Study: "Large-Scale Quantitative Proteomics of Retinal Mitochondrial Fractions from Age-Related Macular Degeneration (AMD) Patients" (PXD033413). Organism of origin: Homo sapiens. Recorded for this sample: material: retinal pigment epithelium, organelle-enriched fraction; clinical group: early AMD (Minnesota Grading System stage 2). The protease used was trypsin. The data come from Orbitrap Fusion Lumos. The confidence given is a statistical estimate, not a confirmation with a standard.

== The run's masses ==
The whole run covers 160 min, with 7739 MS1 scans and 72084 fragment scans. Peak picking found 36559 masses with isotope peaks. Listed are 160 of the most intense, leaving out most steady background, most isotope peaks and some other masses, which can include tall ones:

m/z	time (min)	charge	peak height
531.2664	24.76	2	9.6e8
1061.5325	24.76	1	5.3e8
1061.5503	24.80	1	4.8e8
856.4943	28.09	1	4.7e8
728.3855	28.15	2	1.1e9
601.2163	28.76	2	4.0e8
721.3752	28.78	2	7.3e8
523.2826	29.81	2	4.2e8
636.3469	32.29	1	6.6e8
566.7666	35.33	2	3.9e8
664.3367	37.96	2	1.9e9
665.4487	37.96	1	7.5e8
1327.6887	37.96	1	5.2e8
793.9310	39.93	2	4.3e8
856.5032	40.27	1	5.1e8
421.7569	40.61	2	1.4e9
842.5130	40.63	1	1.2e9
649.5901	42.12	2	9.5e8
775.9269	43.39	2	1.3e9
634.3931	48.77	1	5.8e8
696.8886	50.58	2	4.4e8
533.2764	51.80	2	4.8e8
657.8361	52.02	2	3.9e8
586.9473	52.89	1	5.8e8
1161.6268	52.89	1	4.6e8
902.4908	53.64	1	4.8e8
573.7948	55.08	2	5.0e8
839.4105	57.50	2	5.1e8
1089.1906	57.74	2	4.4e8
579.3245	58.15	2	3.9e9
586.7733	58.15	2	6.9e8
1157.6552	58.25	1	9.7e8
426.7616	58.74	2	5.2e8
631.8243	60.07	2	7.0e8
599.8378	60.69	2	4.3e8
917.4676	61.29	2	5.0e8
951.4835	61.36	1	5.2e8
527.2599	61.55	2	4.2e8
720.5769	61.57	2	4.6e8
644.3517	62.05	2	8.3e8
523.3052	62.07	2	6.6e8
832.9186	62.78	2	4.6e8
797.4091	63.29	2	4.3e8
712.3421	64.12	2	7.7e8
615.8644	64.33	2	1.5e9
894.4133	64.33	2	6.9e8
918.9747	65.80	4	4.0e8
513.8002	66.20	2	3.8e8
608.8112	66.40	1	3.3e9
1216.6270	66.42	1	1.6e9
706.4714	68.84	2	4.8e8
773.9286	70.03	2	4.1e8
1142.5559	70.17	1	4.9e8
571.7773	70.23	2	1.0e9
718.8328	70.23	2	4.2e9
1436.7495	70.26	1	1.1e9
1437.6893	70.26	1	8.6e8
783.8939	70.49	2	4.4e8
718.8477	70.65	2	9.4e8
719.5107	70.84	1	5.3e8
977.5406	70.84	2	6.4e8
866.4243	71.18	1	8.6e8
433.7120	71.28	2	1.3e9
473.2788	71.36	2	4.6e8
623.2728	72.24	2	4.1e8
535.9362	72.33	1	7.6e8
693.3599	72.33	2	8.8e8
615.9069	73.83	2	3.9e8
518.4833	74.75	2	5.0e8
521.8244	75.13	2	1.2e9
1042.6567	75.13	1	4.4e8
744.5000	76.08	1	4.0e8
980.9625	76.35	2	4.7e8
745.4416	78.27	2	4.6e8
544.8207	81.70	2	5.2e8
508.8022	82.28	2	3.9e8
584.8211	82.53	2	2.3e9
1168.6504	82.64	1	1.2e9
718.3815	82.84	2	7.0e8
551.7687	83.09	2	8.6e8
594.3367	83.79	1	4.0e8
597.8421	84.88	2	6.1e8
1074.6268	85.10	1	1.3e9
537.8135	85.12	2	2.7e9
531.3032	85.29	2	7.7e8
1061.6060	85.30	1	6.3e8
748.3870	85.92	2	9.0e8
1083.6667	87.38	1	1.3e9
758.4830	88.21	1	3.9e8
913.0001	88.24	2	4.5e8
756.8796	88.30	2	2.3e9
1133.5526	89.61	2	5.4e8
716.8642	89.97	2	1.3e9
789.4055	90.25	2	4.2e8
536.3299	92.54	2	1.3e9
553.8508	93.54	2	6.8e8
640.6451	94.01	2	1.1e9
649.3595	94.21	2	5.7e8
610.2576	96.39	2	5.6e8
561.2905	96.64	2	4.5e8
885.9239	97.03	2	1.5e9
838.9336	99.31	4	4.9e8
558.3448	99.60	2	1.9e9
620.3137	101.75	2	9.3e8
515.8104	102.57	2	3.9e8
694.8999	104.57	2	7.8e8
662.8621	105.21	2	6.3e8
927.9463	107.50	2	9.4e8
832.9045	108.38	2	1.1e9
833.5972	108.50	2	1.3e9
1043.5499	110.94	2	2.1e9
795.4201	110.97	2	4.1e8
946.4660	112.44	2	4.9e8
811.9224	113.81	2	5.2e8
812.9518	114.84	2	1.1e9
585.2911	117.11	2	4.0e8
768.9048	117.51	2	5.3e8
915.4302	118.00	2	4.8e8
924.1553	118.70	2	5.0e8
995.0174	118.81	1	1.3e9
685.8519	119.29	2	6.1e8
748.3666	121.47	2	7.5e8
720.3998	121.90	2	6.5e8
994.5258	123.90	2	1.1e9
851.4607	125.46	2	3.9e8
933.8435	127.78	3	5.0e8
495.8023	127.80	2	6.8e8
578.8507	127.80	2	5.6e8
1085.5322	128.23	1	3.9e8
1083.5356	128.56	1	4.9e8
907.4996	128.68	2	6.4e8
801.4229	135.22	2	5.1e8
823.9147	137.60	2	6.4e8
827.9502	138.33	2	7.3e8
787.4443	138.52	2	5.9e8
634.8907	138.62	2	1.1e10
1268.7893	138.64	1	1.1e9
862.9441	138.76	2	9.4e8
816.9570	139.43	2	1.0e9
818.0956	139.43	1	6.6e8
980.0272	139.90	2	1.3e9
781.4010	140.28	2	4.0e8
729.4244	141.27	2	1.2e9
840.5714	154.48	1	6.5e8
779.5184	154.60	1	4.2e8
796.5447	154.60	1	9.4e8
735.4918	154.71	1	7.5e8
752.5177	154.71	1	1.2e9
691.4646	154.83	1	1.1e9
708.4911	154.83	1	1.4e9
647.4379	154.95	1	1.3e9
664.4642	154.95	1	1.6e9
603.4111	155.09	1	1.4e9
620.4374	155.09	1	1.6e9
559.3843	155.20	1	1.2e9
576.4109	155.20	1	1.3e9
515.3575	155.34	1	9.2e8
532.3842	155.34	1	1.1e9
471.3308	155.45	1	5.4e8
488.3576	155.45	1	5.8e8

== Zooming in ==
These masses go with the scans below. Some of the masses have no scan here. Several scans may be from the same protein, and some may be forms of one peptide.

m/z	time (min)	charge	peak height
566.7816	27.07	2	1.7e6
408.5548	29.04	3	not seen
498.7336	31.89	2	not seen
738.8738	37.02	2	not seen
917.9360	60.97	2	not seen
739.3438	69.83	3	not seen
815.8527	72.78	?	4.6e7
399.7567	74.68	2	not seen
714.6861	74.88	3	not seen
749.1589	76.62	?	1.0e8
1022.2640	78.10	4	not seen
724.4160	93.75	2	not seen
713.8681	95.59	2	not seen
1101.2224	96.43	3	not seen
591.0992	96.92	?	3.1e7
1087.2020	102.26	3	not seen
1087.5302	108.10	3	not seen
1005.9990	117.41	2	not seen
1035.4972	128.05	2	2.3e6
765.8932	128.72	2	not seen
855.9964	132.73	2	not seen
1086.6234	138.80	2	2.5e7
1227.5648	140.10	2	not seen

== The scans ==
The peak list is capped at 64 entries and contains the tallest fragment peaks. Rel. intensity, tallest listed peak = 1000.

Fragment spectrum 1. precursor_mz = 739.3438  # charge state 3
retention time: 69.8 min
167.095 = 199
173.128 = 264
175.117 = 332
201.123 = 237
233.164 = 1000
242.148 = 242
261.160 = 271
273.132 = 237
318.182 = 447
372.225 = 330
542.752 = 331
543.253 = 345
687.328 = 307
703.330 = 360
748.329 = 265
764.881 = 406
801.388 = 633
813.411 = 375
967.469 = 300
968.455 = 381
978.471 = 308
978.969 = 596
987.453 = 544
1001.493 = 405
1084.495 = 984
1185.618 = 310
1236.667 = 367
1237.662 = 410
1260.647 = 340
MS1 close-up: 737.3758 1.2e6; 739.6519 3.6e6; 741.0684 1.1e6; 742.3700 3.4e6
Annotated peaks: y1 (175.12) | y7 (801.39) | y9 (987.45) | y10 (1084.50) | y10 2+ (542.75) | b2 (201.12) | b9 (1001.49) | a2 (173.13) | y10 2+ isotope (543.25)
Best candidate: ISTFLHMNGMPGENSEQAPR 0.90
Protein: Solute carrier family 41 member 1 (SLC41A1, Q8IVJ1)

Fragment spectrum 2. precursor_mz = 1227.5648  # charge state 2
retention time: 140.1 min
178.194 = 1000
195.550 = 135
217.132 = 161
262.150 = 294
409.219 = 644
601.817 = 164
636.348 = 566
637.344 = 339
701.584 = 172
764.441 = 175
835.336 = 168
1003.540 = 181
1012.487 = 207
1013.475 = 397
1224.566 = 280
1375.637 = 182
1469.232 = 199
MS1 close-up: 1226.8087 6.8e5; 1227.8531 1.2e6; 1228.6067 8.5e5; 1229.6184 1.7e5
Annotated peaks: y5 (636.35) | y6 (764.44) | b4 (409.22)
Best candidate: IHTGEKPYEC[Carbamidomethyl]EEC[Carbamidomethyl]GKAFSRR 0.60
Protein: Zinc finger and SCAN domain-containing protein 31 (ZSCAN31, Q96LW9), if the peptide is right

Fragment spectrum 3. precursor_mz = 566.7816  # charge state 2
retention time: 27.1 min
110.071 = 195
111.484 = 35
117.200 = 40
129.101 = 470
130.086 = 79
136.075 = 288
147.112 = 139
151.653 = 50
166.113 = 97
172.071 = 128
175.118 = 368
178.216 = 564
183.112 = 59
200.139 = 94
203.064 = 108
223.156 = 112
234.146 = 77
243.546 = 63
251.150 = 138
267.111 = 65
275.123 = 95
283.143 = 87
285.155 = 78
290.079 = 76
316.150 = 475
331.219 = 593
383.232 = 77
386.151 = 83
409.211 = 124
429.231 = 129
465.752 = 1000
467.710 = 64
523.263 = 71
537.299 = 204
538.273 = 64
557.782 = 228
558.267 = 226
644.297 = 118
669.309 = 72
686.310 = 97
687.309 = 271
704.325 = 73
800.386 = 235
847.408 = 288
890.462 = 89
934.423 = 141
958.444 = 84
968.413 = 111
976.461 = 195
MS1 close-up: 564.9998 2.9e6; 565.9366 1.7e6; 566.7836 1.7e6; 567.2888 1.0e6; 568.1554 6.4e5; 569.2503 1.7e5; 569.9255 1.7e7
Annotated peaks: y1 (175.12) | y2 (331.22) | y5 (704.33) | y6 2+ (409.21) | y7 2+ (465.75) | y8 2+ (523.26) | b2 (203.06) | b3 (316.15) | b4 (429.23) | b5 (558.27) | b6 (687.31) | b8 (958.44) | y5-H2O (686.31) | y6-NH3 (800.39) | b6-H2O (669.31) | prec-H2O 2+ (557.78)
Best candidate: SDLLEEDRR 0.99
Protein: Ras-related protein Rab-24 (RAB24, Q969Q5)

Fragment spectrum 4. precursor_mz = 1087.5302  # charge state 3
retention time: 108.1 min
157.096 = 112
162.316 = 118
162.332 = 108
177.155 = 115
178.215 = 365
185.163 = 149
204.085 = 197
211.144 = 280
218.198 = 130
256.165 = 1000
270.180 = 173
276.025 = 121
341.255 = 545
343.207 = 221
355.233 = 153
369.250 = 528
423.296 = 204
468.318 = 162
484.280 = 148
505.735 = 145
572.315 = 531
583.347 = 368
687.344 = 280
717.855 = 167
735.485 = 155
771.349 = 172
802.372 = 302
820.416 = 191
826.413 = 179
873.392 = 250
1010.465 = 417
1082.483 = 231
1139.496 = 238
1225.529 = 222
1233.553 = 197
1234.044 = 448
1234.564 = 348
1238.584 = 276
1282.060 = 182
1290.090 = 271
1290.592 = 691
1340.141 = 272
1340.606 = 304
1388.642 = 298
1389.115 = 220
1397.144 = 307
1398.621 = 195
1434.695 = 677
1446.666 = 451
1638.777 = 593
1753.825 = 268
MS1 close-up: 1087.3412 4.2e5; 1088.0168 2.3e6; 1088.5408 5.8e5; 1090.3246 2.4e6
Annotated peaks: y3 (343.21) | y5 (572.32) | y6 (687.34) | y7 (802.37) | y8 (873.39) | y9 (1010.47) | y9 2+ (505.74) | y10 (1139.50) | y11 (1238.58) | y13 (1434.70) | y13 2+ (717.86) | y15 (1638.78) | y16 (1753.83) | y23 2+ (1233.55) | y24 2+ (1290.09) | y26 2+ (1397.14) | y27 2+ (1446.67) | b2 (157.10) | b3 (256.17) | b4 (369.25) | b5 (468.32) | b6 (583.35) | y26-NH3 2+ (1388.64) | a4 (341.26) | int(GVI) (270.18) | y23 2+ isotope (1234.04) | y24 2+ isotope (1290.59)
Best candidate: VGVIVDVLSDTASNHN[Deamidated]GFPVVEHADDTQPAR 0.95
Protein: H(+)/Cl(-) exchange transporter 7 (CLCN7, P51798)

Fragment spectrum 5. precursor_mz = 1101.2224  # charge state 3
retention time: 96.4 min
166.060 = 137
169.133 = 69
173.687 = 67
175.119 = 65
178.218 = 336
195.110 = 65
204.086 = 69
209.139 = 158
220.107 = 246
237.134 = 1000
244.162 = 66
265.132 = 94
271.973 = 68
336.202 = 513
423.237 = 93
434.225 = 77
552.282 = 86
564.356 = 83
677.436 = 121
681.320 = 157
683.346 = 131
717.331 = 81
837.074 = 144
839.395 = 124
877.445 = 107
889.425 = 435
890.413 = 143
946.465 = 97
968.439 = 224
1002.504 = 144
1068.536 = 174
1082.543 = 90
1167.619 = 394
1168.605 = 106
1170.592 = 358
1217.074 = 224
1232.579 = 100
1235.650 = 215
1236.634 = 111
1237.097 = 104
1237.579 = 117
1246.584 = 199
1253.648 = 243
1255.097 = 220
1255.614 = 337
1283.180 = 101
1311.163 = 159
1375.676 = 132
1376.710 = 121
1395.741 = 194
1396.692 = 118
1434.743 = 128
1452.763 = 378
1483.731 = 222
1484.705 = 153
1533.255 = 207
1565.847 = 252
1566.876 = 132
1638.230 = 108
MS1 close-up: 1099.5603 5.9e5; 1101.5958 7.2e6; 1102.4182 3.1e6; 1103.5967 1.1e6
Annotated peaks: y4 (434.23) | y9 (889.43) | y10 (1002.50) | y12 (1170.59) | y14 (1395.74) | y15 (1452.76) | y16 (1565.85) | y23 2+ (1167.62) | y26 2+ (1311.16) | y27 2+ (1375.68) | y29 2+ (1483.73) | y30 2+ (1533.26) | b2 (237.13) | b3 (336.20) | b4 (423.24) | b5 (552.28) | b6 (681.32) | b8 (839.40) | b9 (968.44) | b28 2+ (1434.74) | a2 (209.14)
Best candidate: VHVSEEGTEPEAMLQVLGPKPALPAGTEDTAK 0.90
Protein: Gelsolin (GSN, P06396)

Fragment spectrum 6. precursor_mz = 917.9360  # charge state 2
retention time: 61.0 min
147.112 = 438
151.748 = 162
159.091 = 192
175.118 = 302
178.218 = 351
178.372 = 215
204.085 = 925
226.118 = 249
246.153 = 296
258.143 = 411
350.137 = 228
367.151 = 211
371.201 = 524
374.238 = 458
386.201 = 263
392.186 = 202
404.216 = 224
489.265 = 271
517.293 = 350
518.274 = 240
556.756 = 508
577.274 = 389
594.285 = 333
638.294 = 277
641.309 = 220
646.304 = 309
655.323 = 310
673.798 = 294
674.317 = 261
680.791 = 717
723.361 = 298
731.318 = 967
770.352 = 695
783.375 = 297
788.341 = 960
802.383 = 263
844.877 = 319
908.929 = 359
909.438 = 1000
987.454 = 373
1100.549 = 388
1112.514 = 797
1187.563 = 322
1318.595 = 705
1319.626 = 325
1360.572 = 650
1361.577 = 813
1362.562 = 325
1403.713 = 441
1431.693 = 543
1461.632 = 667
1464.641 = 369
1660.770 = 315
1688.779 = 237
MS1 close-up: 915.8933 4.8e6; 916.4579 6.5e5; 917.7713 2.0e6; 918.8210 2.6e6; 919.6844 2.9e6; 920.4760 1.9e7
Annotated peaks: y1 (147.11) | y3 (374.24) | y4 (489.27) | y6 (723.36) | b3 (371.20) | b4 (518.27) | b5 (655.32) | b6 (770.35) | b9 (1112.51) | b9 2+ (556.76) | b10 2+ (638.29) | b11 2+ (673.80) | b12 (1461.63) | b12 2+ (731.32) | b13 2+ (788.34) | b14 2+ (844.88) | prec-H2O 2+ (908.93)
Best candidate: RVDFHDVQDYADNIK 0.99
Protein: Ras-related protein Rab-24 (RAB24, Q969Q5)

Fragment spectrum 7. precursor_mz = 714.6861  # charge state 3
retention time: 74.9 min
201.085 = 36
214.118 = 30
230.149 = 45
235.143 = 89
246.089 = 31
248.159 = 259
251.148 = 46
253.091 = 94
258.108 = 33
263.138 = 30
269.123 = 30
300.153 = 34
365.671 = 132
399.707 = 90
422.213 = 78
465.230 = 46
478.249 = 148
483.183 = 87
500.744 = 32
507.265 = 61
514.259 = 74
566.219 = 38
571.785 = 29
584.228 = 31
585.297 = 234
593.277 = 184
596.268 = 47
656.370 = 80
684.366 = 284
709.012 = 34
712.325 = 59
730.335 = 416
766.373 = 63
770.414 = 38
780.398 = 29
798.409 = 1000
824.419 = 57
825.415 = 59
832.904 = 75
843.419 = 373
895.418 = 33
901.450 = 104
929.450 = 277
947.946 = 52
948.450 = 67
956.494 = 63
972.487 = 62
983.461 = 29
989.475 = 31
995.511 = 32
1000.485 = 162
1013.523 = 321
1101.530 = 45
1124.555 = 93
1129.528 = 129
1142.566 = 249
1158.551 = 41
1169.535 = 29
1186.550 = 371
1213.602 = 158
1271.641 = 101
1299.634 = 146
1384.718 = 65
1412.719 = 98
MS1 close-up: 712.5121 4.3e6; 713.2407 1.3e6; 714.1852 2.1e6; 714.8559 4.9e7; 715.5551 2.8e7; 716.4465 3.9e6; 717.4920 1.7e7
Annotated peaks: y2 (248.16) | y4 (478.25) | y5 (593.28) | y6 (730.34) | y6 2+ (365.67) | y7 (843.42) | y7 2+ (422.21) | y8 (956.49) | y9 (1013.52) | y9 2+ (507.27) | y10 (1142.57) | y10 2+ (571.79) | y11 (1213.60) | b4 (514.26) | b5 (585.30) | b6 (684.37) | b7 (798.41) | b7 2+ (399.71) | b8 (929.45) | b8 2+ (465.23) | b9 (1000.49) | b9 2+ (500.74) | b10 (1129.53) | b11 (1186.55) | b12 (1299.63) | b13 (1412.72) | b15 2+ (832.90) | b17 2+ (947.95) | y2-H2O (230.15) | y6-H2O (712.33) | y7-H2O (825.42) | y9-H2O (995.51) | y10-H2O (1124.56) | b2-NH3 (269.12) | b7-H2O (780.40) | b9-NH3 (983.46) | b18-H2O 2+ (989.48) | a6 (656.37) | a7 (770.41) | a8 (901.45) | a9 (972.49) | a10 (1101.53) | a11 (1158.55) | a12 (1271.64) | a13 (1384.72) | prec-NH3 3+ (709.01) | int(EA) (201.09) | int(VN) (214.12) | int(NM) (246.09) | int(IH) (251.15) | int(HD) (253.09) | int(AEG) (258.11) | int(VEA) (300.15) | int(HDTE) (483.18) | b17 2+ isotope (948.45)
Best candidate: ERVEAVNMAEGIIHDTETK 0.95
Protein: Stress-70 protein, mitochondrial (HSPA9, P38646)

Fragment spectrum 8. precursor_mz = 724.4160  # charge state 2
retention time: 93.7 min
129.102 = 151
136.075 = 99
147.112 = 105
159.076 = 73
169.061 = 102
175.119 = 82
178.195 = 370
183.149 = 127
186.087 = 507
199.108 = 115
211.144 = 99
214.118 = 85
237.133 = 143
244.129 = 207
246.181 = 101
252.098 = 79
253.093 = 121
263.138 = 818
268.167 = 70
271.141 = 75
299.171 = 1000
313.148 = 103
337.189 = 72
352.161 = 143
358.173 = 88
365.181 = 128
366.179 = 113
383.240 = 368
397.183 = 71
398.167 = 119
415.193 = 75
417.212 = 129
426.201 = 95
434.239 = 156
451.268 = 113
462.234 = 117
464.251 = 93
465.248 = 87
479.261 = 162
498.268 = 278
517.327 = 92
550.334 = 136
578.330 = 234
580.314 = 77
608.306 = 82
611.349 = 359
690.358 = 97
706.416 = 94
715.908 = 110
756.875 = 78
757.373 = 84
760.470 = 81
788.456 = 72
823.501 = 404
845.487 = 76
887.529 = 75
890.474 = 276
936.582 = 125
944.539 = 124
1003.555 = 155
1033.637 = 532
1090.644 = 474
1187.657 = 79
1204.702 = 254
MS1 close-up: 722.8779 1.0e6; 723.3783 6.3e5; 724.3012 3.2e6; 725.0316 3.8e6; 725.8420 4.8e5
Annotated peaks: y1 (147.11) | y2 (246.18) | y3 (383.24) | y4 (498.27) | y5 (611.35) | y7 (823.50) | y8 (936.58) | y9 (1033.64) | y9 2+ (517.33) | y11 (1204.70) | b3 (244.13) | b4 (358.17) | b5 (415.19) | y1-H2O (129.10) | y6-H2O (706.42) | b5-H2O (397.18) | b5-NH3 (398.17) | b7-NH3 (608.31) | prec-NH3 2+ (715.91) | int(GPL) (268.17) | int(GVN) (271.14) | int(DHV) (352.16) | int(LDH) (366.18) | int(ILDH) (479.26)
Best candidate: SGVNGPLVILDHVK 0.99
Protein: V-type proton ATPase subunit B, brain isoform (ATP6V1B2, P21281)

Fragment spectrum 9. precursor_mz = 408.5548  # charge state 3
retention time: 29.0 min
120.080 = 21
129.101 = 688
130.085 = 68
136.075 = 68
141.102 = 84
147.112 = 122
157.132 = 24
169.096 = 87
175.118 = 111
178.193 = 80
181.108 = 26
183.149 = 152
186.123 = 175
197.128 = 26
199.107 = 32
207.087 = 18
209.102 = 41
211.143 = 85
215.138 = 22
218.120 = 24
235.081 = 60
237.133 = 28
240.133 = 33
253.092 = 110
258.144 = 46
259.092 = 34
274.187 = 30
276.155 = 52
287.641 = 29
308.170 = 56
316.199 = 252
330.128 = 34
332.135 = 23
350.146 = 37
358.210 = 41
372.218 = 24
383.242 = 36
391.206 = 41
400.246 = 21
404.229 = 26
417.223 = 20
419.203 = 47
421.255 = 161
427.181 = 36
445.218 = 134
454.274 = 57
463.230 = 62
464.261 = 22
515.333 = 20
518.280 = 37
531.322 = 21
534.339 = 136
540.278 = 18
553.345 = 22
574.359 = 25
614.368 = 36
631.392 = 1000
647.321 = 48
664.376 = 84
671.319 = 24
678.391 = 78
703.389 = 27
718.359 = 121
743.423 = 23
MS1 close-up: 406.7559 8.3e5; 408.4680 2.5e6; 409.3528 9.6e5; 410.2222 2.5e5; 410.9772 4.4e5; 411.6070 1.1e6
Annotated peaks: y1 (147.11) | y3 (383.24) | y4 (454.27) | y5 (553.35) | y6 (664.38) | b2 (253.09) | b3 (350.15) | b4 (463.23) | b6 (671.32) | y1-H2O (129.10) | y1-NH3 (130.09) | y7-H2O (743.42) | y7-H2O 2+ (372.22) | b2-H2O (235.08) | b3-H2O (332.14) | b4-H2O (445.22)
Best candidate: DHPLPE[Dehydrated]VAHVK 0.90
Protein: Cytochrome c oxidase subunit 4 isoform 1, mitochondrial (COX4I1, P13073)

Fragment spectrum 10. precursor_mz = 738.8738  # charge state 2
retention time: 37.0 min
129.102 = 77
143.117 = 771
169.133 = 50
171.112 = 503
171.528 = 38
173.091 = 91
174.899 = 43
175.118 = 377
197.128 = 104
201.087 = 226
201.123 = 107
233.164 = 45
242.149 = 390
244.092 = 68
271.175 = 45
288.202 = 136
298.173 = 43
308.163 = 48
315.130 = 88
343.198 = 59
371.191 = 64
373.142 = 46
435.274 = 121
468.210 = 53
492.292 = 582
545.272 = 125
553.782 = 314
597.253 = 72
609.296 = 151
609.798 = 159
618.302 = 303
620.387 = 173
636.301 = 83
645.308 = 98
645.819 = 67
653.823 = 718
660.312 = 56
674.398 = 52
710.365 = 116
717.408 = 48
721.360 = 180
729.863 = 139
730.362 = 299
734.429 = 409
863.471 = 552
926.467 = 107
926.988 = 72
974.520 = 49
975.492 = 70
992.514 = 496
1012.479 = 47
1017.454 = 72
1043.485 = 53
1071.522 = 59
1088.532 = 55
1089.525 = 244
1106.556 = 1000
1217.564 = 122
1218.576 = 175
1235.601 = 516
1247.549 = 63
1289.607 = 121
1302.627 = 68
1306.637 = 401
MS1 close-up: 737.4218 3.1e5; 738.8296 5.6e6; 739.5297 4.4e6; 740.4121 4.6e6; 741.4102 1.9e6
Annotated peaks: y1 (175.12) | y2 (288.20) | y3 (435.27) | y4 (492.29) | y5 (620.39) | y6 (734.43) | y7 (863.47) | y8 (992.51) | y9 (1106.56) | y9 2+ (553.78) | y10 (1235.60) | y10 2+ (618.30) | y11 (1306.64) | y11 2+ (653.82) | y12 2+ (710.37) | b2 (171.11) | b3 (242.15) | b4 (371.19) | b12 (1302.63) | y2-NH3 (271.18) | y6-NH3 (717.41) | y8-NH3 (975.49) | y9-NH3 (1089.53) | y9-NH3 2+ (545.27) | y10-NH3 (1218.58) | y10-H2O 2+ (609.30) | y11-NH3 (1289.61) | y11-NH3 2+ (645.31) | b5-NH3 (468.21) | b6-NH3 (597.25) | a2 (143.12) | a4 (343.20) | prec-H2O 2+ (729.86) | prec-NH3 2+ (730.36) | int(AE-CO) (173.09) | int(AE) (201.09) | int(EN) (244.09) | int(AEN) (315.13) | y10-H2O 2+ isotope (609.80)
Best candidate: GLAENEENKGFLR 0.99
Protein: Membralin (TMEM259, Q4ZIN3)

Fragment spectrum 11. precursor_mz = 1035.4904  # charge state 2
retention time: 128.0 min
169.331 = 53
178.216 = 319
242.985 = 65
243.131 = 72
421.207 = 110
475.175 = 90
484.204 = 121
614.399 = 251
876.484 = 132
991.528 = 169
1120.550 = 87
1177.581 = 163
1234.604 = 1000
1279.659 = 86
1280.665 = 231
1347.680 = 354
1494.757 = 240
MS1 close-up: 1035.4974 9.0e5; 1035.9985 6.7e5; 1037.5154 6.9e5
Annotated peaks: y5 (614.40) | y7 (876.48) | y8 (991.53) | y9 (1120.55) | y10 (1177.58) | y11 (1234.60) | y12 (1347.68) | y13 (1494.76) | b5 (475.18)
Best candidate: STNGDTFLGGEDFDQALLR[Methyl] 0.75 or STNGDTFLGGEDFD[Methyl]QALLR 0.10
The doubt is over which residue is modified.
Protein: Stress-70 protein, mitochondrial (HSPA9, P38646)

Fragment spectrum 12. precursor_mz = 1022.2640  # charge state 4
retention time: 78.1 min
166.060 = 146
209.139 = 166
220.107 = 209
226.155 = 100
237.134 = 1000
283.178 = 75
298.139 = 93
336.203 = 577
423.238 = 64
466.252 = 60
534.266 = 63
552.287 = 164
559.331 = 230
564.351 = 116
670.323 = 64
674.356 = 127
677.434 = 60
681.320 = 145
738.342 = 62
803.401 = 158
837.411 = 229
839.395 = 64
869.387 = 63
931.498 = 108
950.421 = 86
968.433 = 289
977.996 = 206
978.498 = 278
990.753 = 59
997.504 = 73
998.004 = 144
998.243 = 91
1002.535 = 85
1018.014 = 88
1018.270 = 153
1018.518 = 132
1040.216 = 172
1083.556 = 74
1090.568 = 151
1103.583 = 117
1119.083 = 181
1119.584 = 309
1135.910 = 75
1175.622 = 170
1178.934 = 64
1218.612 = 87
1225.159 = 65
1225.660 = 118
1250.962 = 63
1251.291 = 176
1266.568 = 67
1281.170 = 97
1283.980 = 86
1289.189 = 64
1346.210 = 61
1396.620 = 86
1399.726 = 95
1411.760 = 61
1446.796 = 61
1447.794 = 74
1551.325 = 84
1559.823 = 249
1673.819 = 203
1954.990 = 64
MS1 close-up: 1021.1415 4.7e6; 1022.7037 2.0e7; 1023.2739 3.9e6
Compared with scan 5, this peptide measures about 784.38 Da heavier. Shared peaks include scan 5's b2, b3, b4, b6, b8 and b9. Moved by the same mass, divided by the ion's charge: that scan's y4 to 1218.61 (y11 here), y9 to 1673.82 (y16 here), y12 to 1954.99 (y19 here), y23 2+ to 1559.82 (y30 2+ here).
Annotated peaks: y5 (559.33) | y6 (674.36) | y7 (803.40) | y8 (931.50) | y8 2+ (466.25) | y9 (1002.54) | y10 (1103.58) | y11 (1218.61) | y16 (1673.82) | y16 2+ (837.41) | y19 (1954.99) | y19 2+ (978.00) | y21 2+ (1090.57) | y22 2+ (1119.08) | y23 2+ (1175.62) | y24 2+ (1225.16) | y25 2+ (1289.19) | y30 2+ (1559.82) | y30 3+ (1040.22) | y33 3+ (1135.91) | y34 3+ (1178.93) | y36 3+ (1250.96) | y37 3+ (1283.98) | y38 4+ (997.50) | b2 (237.13) | b3 (336.20) | b4 (423.24) | b6 (681.32) | b7 (738.34) | b8 (839.40) | b9 (968.43) | b13 (1396.62) | b5-H2O (534.27) | b9-H2O (950.42) | a2 (209.14) | prec-NH3 4+ (1018.01) | int(PK) (226.16) | int(GPK) (283.18) | int(PEA) (298.14) | int(PEAMLQ) (670.32) | y19 2+ isotope (978.50) | prec-NH3 4+ isotope (1018.27) | prec-NH3 4+ 2nd isotope (1018.52) | y22 2+ isotope (1119.58) | y24 2+ isotope (1225.66) | y36 3+ isotope (1251.29)
Best candidate: VHVSEEGTEPEAMLQVLGPKPALPAGTEDTAKEDAANRK 0.99
Protein: Gelsolin (GSN, P06396)

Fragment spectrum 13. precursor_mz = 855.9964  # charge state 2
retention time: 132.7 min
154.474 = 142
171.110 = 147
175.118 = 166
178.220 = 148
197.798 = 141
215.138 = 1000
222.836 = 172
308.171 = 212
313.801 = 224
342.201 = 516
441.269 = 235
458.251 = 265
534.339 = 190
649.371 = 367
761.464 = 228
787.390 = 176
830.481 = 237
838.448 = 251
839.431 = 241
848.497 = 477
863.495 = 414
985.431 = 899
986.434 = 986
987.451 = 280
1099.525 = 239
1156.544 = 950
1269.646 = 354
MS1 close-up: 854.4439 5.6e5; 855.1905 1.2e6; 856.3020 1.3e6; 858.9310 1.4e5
Annotated peaks: y2 (215.14) | y8 (863.50) | b2 (171.11) | b3 (308.17) | b5 (534.34) | b7 (761.46) | b8 (848.50) | b8-H2O (830.48)
Best candidate: VAHILNISPPLNLNPV 0.90
Protein: Hydroxysteroid dehydrogenase-like protein 2 (HSDL2, Q6YN16)

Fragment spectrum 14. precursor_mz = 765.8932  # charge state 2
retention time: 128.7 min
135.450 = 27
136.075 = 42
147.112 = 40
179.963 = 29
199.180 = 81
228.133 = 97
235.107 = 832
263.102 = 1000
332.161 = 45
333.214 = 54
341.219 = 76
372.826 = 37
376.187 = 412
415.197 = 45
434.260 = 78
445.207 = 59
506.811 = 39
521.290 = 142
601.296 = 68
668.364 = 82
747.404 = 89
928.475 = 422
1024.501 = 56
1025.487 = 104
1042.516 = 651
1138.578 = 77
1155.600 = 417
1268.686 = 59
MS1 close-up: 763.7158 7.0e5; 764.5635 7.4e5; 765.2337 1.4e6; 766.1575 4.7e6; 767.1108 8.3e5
Annotated peaks: y1 (147.11) | y3 (333.21) | y4 (434.26) | y5 (521.29) | y6 (668.36) | y8 (928.48) | y9 (1042.52) | y10 (1155.60) | y11 (1268.69) | b2 (263.10) | b3 (376.19) | y7-H2O (747.40) | y9-H2O (1024.50) | y9-NH3 (1025.49) | y10-NH3 (1138.58) | a2 (235.11) | int(LN) (228.13) | int(PFS) (332.16) | int(LLN) (341.22) | immonium Y (136.08)
Best candidate: DFLLNYPFSTSVK 0.99
Protein: Serine protease 23 (PRSS23, O95084)

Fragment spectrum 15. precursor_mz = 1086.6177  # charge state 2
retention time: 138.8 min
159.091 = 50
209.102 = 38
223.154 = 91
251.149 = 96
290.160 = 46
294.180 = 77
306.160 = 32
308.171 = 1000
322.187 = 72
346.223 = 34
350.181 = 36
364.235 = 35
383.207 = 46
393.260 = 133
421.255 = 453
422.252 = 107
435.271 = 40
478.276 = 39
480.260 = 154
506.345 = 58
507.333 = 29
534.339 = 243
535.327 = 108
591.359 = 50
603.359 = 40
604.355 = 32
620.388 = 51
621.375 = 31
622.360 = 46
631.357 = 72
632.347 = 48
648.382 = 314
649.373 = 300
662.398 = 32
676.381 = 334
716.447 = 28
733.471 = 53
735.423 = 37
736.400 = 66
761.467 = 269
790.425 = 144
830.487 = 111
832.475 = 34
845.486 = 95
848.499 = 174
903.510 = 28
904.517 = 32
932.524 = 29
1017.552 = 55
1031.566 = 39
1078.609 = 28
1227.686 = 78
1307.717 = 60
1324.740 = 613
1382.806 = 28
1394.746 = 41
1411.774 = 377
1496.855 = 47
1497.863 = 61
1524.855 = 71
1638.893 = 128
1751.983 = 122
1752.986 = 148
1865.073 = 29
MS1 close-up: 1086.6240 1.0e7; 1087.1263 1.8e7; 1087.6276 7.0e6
Against scan 13, this peptide measures about 461.24 Da heavier. Shared peaks include that scan's b3, b5, b7 and b8. Moved by the same mass: scan 13's y2 to 676.38 (y5 here), y8 to 1324.74 (y11 here).
Annotated peaks: y2 (294.18) | y3 (480.26) | y5 (676.38) | y6 (790.43) | y7 (903.51) | y8 (1017.55) | y10 (1227.69) | y11 (1324.74) | y12 (1411.77) | y13 (1524.86) | y14 (1638.89) | y15 (1751.98) | y16 (1865.07) | b3 (308.17) | b4 (421.26) | b5 (534.34) | b6 (648.38) | b7 (761.47) | b8 (848.50) | b13 (1382.81) | b14 (1496.86) | y11-NH3 (1307.72) | y12-NH3 (1394.75) | b3-H2O (290.16) | b6-NH3 (631.36) | b8-H2O (830.49) | a4 (393.26) | a5 (506.35) | a6 (620.39) | a7 (733.47) | int(AH) (209.10) | int(HI-CO) (223.15) | int(HI) (251.15) | int(AHI) (322.19) | int(HIL) (364.24) | int(PVW) (383.21) | int(AHIL) (435.27) | int(HILN) (478.28) | int(PPLNL) (535.33) | immonium W (159.09) | y7 isotope (904.52) | b14 isotope (1497.86) | y15 isotope (1752.99)
Best candidate: VAHILNISPPLNLNPVWFK 0.99
Protein: Hydroxysteroid dehydrogenase-like protein 2 (HSDL2, Q6YN16)

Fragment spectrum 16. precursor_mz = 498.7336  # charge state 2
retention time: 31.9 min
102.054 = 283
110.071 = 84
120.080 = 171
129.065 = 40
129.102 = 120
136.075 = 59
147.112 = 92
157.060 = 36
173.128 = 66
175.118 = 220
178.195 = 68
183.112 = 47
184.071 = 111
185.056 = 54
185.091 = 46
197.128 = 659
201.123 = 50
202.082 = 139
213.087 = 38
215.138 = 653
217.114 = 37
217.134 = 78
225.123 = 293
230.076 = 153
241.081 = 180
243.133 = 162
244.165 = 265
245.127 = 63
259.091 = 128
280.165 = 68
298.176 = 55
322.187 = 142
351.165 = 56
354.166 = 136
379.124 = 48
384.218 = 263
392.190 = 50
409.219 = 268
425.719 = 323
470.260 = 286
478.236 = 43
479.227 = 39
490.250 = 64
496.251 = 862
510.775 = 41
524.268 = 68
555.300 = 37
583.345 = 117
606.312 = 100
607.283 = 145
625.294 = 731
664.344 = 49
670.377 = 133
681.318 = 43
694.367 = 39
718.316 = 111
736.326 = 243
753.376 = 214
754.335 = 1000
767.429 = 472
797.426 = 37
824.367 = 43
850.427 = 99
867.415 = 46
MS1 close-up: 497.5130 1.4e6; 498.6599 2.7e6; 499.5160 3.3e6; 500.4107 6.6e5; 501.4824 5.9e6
Annotated peaks: y1 (175.12) | y2 (322.19) | y3 (409.22) | y4 (496.25) | y5 (625.29) | y6 (754.34) | y7 (867.42) | b2 (243.13) | y3-NH3 (392.19) | y4-H2O (478.24) | y4-NH3 (479.23) | y5-H2O (607.28) | y6-H2O (736.33) | b2-H2O (225.12) | b3-H2O (354.17) | a1 (102.05) | a2 (215.14) | int(EE-H2O) (241.08) | int(EE) (259.09) | immonium F (120.08)
Best candidate: ELEESSFR 0.99
Protein: Insulin receptor (INSR, P06213)

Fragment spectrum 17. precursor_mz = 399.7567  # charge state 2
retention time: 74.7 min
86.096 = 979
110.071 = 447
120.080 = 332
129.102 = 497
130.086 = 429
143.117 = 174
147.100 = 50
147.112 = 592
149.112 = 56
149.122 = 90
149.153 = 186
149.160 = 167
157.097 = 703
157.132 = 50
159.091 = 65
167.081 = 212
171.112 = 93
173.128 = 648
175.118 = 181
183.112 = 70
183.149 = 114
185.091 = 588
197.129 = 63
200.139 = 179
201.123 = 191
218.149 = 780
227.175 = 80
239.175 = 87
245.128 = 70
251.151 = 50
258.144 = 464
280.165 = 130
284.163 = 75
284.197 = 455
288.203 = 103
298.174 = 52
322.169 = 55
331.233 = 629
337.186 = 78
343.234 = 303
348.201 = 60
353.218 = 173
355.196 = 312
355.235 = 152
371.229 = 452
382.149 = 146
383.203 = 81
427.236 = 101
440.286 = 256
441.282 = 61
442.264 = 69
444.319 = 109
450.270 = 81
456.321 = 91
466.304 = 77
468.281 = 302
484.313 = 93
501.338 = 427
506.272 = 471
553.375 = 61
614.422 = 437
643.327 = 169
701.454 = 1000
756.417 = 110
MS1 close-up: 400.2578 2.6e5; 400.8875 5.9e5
Annotated peaks: y1 (147.11) | y2 (218.15) | y3 (331.23) | b2 (258.14) | b3 (371.23) | b4 (468.28) | y1-H2O (129.10) | y1-NH3 (130.09) | y2-H2O (200.14) | y2-NH3 (201.12) | b3-H2O (353.22) | b4-H2O (450.27) | a3 (343.23) | a4 (440.29) | immonium L/I (86.10)
Best candidate: KEIPLAK 0.65 or PGLLSLAK 0.10
Another sequence also explains some of the peaks.
Protein: DNA replication licensing factor MCM6 (MCM6, Q14566), if the peptide is right

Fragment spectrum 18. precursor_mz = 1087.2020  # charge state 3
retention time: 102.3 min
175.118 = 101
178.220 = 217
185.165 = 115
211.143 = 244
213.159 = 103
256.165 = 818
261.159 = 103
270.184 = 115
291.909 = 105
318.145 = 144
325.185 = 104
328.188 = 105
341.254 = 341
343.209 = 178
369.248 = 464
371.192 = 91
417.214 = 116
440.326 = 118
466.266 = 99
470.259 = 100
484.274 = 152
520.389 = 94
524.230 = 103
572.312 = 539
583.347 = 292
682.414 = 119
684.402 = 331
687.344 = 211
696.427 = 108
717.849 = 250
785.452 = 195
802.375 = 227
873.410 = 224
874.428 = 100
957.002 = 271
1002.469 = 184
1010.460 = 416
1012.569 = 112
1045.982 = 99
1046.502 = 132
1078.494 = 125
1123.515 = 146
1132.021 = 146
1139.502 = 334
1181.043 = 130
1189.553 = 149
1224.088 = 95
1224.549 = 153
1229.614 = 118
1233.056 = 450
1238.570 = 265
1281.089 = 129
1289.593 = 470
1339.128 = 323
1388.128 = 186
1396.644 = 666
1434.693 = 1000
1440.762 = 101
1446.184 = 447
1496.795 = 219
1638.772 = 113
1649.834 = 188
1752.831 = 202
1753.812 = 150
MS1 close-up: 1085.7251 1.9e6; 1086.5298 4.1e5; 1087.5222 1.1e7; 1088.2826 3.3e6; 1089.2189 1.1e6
Relative to scan 4, this peptide measures about 0.98 Da lighter. Shared peaks include that scan's y7, y8, y9, y10, y11, y13, y13 2+ and y15. Moved by the same mass, divided by the ion's charge: that scan's y16 to 1752.83, y23 2+ to 1233.06, y24 2+ to 1289.59, y26 2+ to 1396.64, y27 2+ to 1446.18.
Annotated peaks: y1 (175.12) | y3 (343.21) | y5 (572.31) | y6 (687.34) | y7 (802.38) | y8 (873.41) | y9 (1010.46) | y10 (1139.50) | y11 (1238.57) | y13 (1434.69) | y13 2+ (717.85) | y15 (1638.77) | y16 (1752.83) | y18 2+ (1002.47) | y19 2+ (1045.98) | y21 2+ (1132.02) | y22 2+ (1189.55) | y23 2+ (1233.06) | y24 2+ (1289.59) | y25 2+ (1339.13) | y26 2+ (1396.64) | y27 2+ (1446.18) | b3 (256.17) | b4 (369.25) | b6 (583.35) | b7 (682.41) | b24 2+ (1229.61) | y21-NH3 2+ (1123.52) | y23-NH3 2+ (1224.55) | y24-NH3 2+ (1281.09) | y26-NH3 2+ (1388.13) | a4 (341.25) | int(VI-CO) (185.17) | int(VI) (213.16) | int(IVD) (328.19)
Best candidate: VGVIVDVLSDTASNHNGFPVVEHADDTQPAR 0.99
Protein: H(+)/Cl(-) exchange transporter 7 (CLCN7, P51798)
Likely co-fragmented peptide: FLPGYVGGIQEGAVTPAGVVNK (2+, m/z 1087.08): b2 (261.16) | y7 (684.40) | y8 (785.45) | y11 (1012.57) | y16 (1496.80)

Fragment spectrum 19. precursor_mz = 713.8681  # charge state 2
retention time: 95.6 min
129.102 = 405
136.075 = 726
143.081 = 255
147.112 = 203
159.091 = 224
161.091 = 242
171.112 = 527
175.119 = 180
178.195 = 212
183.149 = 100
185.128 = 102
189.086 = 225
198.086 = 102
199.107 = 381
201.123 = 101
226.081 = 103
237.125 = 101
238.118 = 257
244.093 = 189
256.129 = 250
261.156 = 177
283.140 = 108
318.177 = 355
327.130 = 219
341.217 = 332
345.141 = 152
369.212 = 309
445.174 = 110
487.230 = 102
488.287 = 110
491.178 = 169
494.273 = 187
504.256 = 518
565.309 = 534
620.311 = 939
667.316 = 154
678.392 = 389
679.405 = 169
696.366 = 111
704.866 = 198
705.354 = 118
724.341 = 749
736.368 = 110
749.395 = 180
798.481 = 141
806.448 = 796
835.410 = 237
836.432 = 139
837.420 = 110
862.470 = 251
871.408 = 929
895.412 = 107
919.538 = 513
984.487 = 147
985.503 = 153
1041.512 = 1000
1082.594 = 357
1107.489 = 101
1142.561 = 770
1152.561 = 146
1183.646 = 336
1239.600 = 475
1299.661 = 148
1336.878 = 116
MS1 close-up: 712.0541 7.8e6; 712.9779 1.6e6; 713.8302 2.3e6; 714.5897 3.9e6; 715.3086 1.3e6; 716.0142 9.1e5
Annotated peaks: y1 (175.12) | y4 (494.27) | y5 (565.31) | y6 (678.39) | y7 (806.45) | y8 (919.54) | y9 (1082.59) | y10 (1183.65) | b2 (244.09) | b3 (345.14) | b2-H2O (226.08) | b3-H2O (327.13) | b4-NH3 (491.18) | prec-H2O 2+ (704.87) | prec-NH3 2+ (705.35) | immonium Y (136.08)
Best candidate: QDTYLQIAAFTR 0.99
Protein: Apolipoprotein A-V (APOA5, Q6Q788)
Likely co-fragmented peptide: STPTGLFGYWGNK (2+, m/z 714.35): y1 (147.11) | b2 (189.09) | y2 (261.16) | y3 (318.18) | y4 (504.26) | y5 (667.32) | y6 (724.34) | y7 (871.41) | y8 (984.49) | y9 (1041.51) | y10 (1142.56)

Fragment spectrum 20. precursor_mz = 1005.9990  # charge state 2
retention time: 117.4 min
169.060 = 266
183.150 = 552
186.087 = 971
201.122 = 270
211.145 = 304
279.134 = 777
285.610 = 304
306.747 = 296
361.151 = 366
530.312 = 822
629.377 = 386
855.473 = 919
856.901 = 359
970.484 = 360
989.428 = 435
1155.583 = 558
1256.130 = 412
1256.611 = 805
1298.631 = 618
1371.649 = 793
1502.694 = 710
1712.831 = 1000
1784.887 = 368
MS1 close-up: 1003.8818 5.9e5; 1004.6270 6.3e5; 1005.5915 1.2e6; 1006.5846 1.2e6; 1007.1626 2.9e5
Annotated peaks: y4 (530.31) | y5 (629.38) | y7 (855.47) | y10 (1155.58) | y11 (1256.61) | y12 (1371.65) | y13 (1502.69) | y15 (1712.83) | y17 2+ (970.48) | b2 (186.09) | b2-NH3 (169.06) | int(IP-CO) (183.15) | int(IP) (211.15)
Best candidate: ANIPIMDTGENPEVPFPR[Methyl] 0.85
Protein: V-type proton ATPase 116 kDa subunit a 1 (ATP6V0A1, Q93050)

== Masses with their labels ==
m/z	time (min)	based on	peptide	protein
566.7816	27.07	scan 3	SDLLEEDRR	RAB24
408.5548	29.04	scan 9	DHPLPE[Dehydrated]VAHVK	COX4I1
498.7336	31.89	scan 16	ELEESSFR	INSR
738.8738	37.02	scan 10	GLAENEENKGFLR	TMEM259
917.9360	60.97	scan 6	RVDFHDVQDYADNIK	RAB24
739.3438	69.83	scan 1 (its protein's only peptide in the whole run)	ISTFLHMNGMPGENSEQAPR	SLC41A1 (rests on one peptide)
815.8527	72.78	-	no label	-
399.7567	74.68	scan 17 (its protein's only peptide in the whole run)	KEIPLAK (uncertain)	MCM6, if the peptide is right (rests on one peptide)
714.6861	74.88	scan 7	ERVEAVNMAEGIIHDTETK	HSPA9
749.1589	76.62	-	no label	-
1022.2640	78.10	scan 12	VHVSEEGTEPEAMLQVLGPKPALPAGTEDTAKEDAANRK	GSN
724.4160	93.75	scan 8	SGVNGPLVILDHVK	ATP6V1B2
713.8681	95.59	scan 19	QDTYLQIAAFTR	APOA5
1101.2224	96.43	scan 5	VHVSEEGTEPEAMLQVLGPKPALPAGTEDTAK	GSN
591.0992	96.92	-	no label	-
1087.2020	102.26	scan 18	VGVIVDVLSDTASNHNGFPVVEHADDTQPAR	CLCN7
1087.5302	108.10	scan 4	VGVIVDVLSDTASNHN[Deamidated]GFPVVEHADDTQPAR	CLCN7
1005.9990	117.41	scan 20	ANIPIMDTGENPEVPFPR[Methyl]	ATP6V0A1
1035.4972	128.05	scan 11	STNGDTFLGGEDFDQALLR[Methyl] (site uncertain)	HSPA9
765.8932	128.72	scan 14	DFLLNYPFSTSVK	PRSS23
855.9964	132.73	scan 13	VAHILNISPPLNLNPV	HSDL2
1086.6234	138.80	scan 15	VAHILNISPPLNLNPVWFK	HSDL2
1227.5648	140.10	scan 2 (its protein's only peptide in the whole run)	IHTGEKPYEC[Carbamidomethyl]EEC[Carbamidomethyl]GKAFSRR (uncertain)	ZSCAN31, if the peptide is right (rests on one peptide)

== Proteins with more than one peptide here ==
- Scans 3 and 6: 2 peptides of Ras-related protein Rab-24 (RAB24, Q969Q5). These scans cover residues 122-130 and 133-147 of its 203 residues.
- Scans 5 and 12: 2 peptides of Gelsolin (GSN, P06396). These scans cover residues 258-296 of its 782 residues.
- Scans 7 and 11: 2 peptides of Stress-70 protein, mitochondrial (HSPA9, P38646). These scans cover residues 266-284 and 577-595 of its 679 residues.
- Scans 13 and 15: 2 peptides of Hydroxysteroid dehydrogenase-like protein 2 (HSDL2, Q6YN16). These scans cover residues 145-163 of its 418 residues.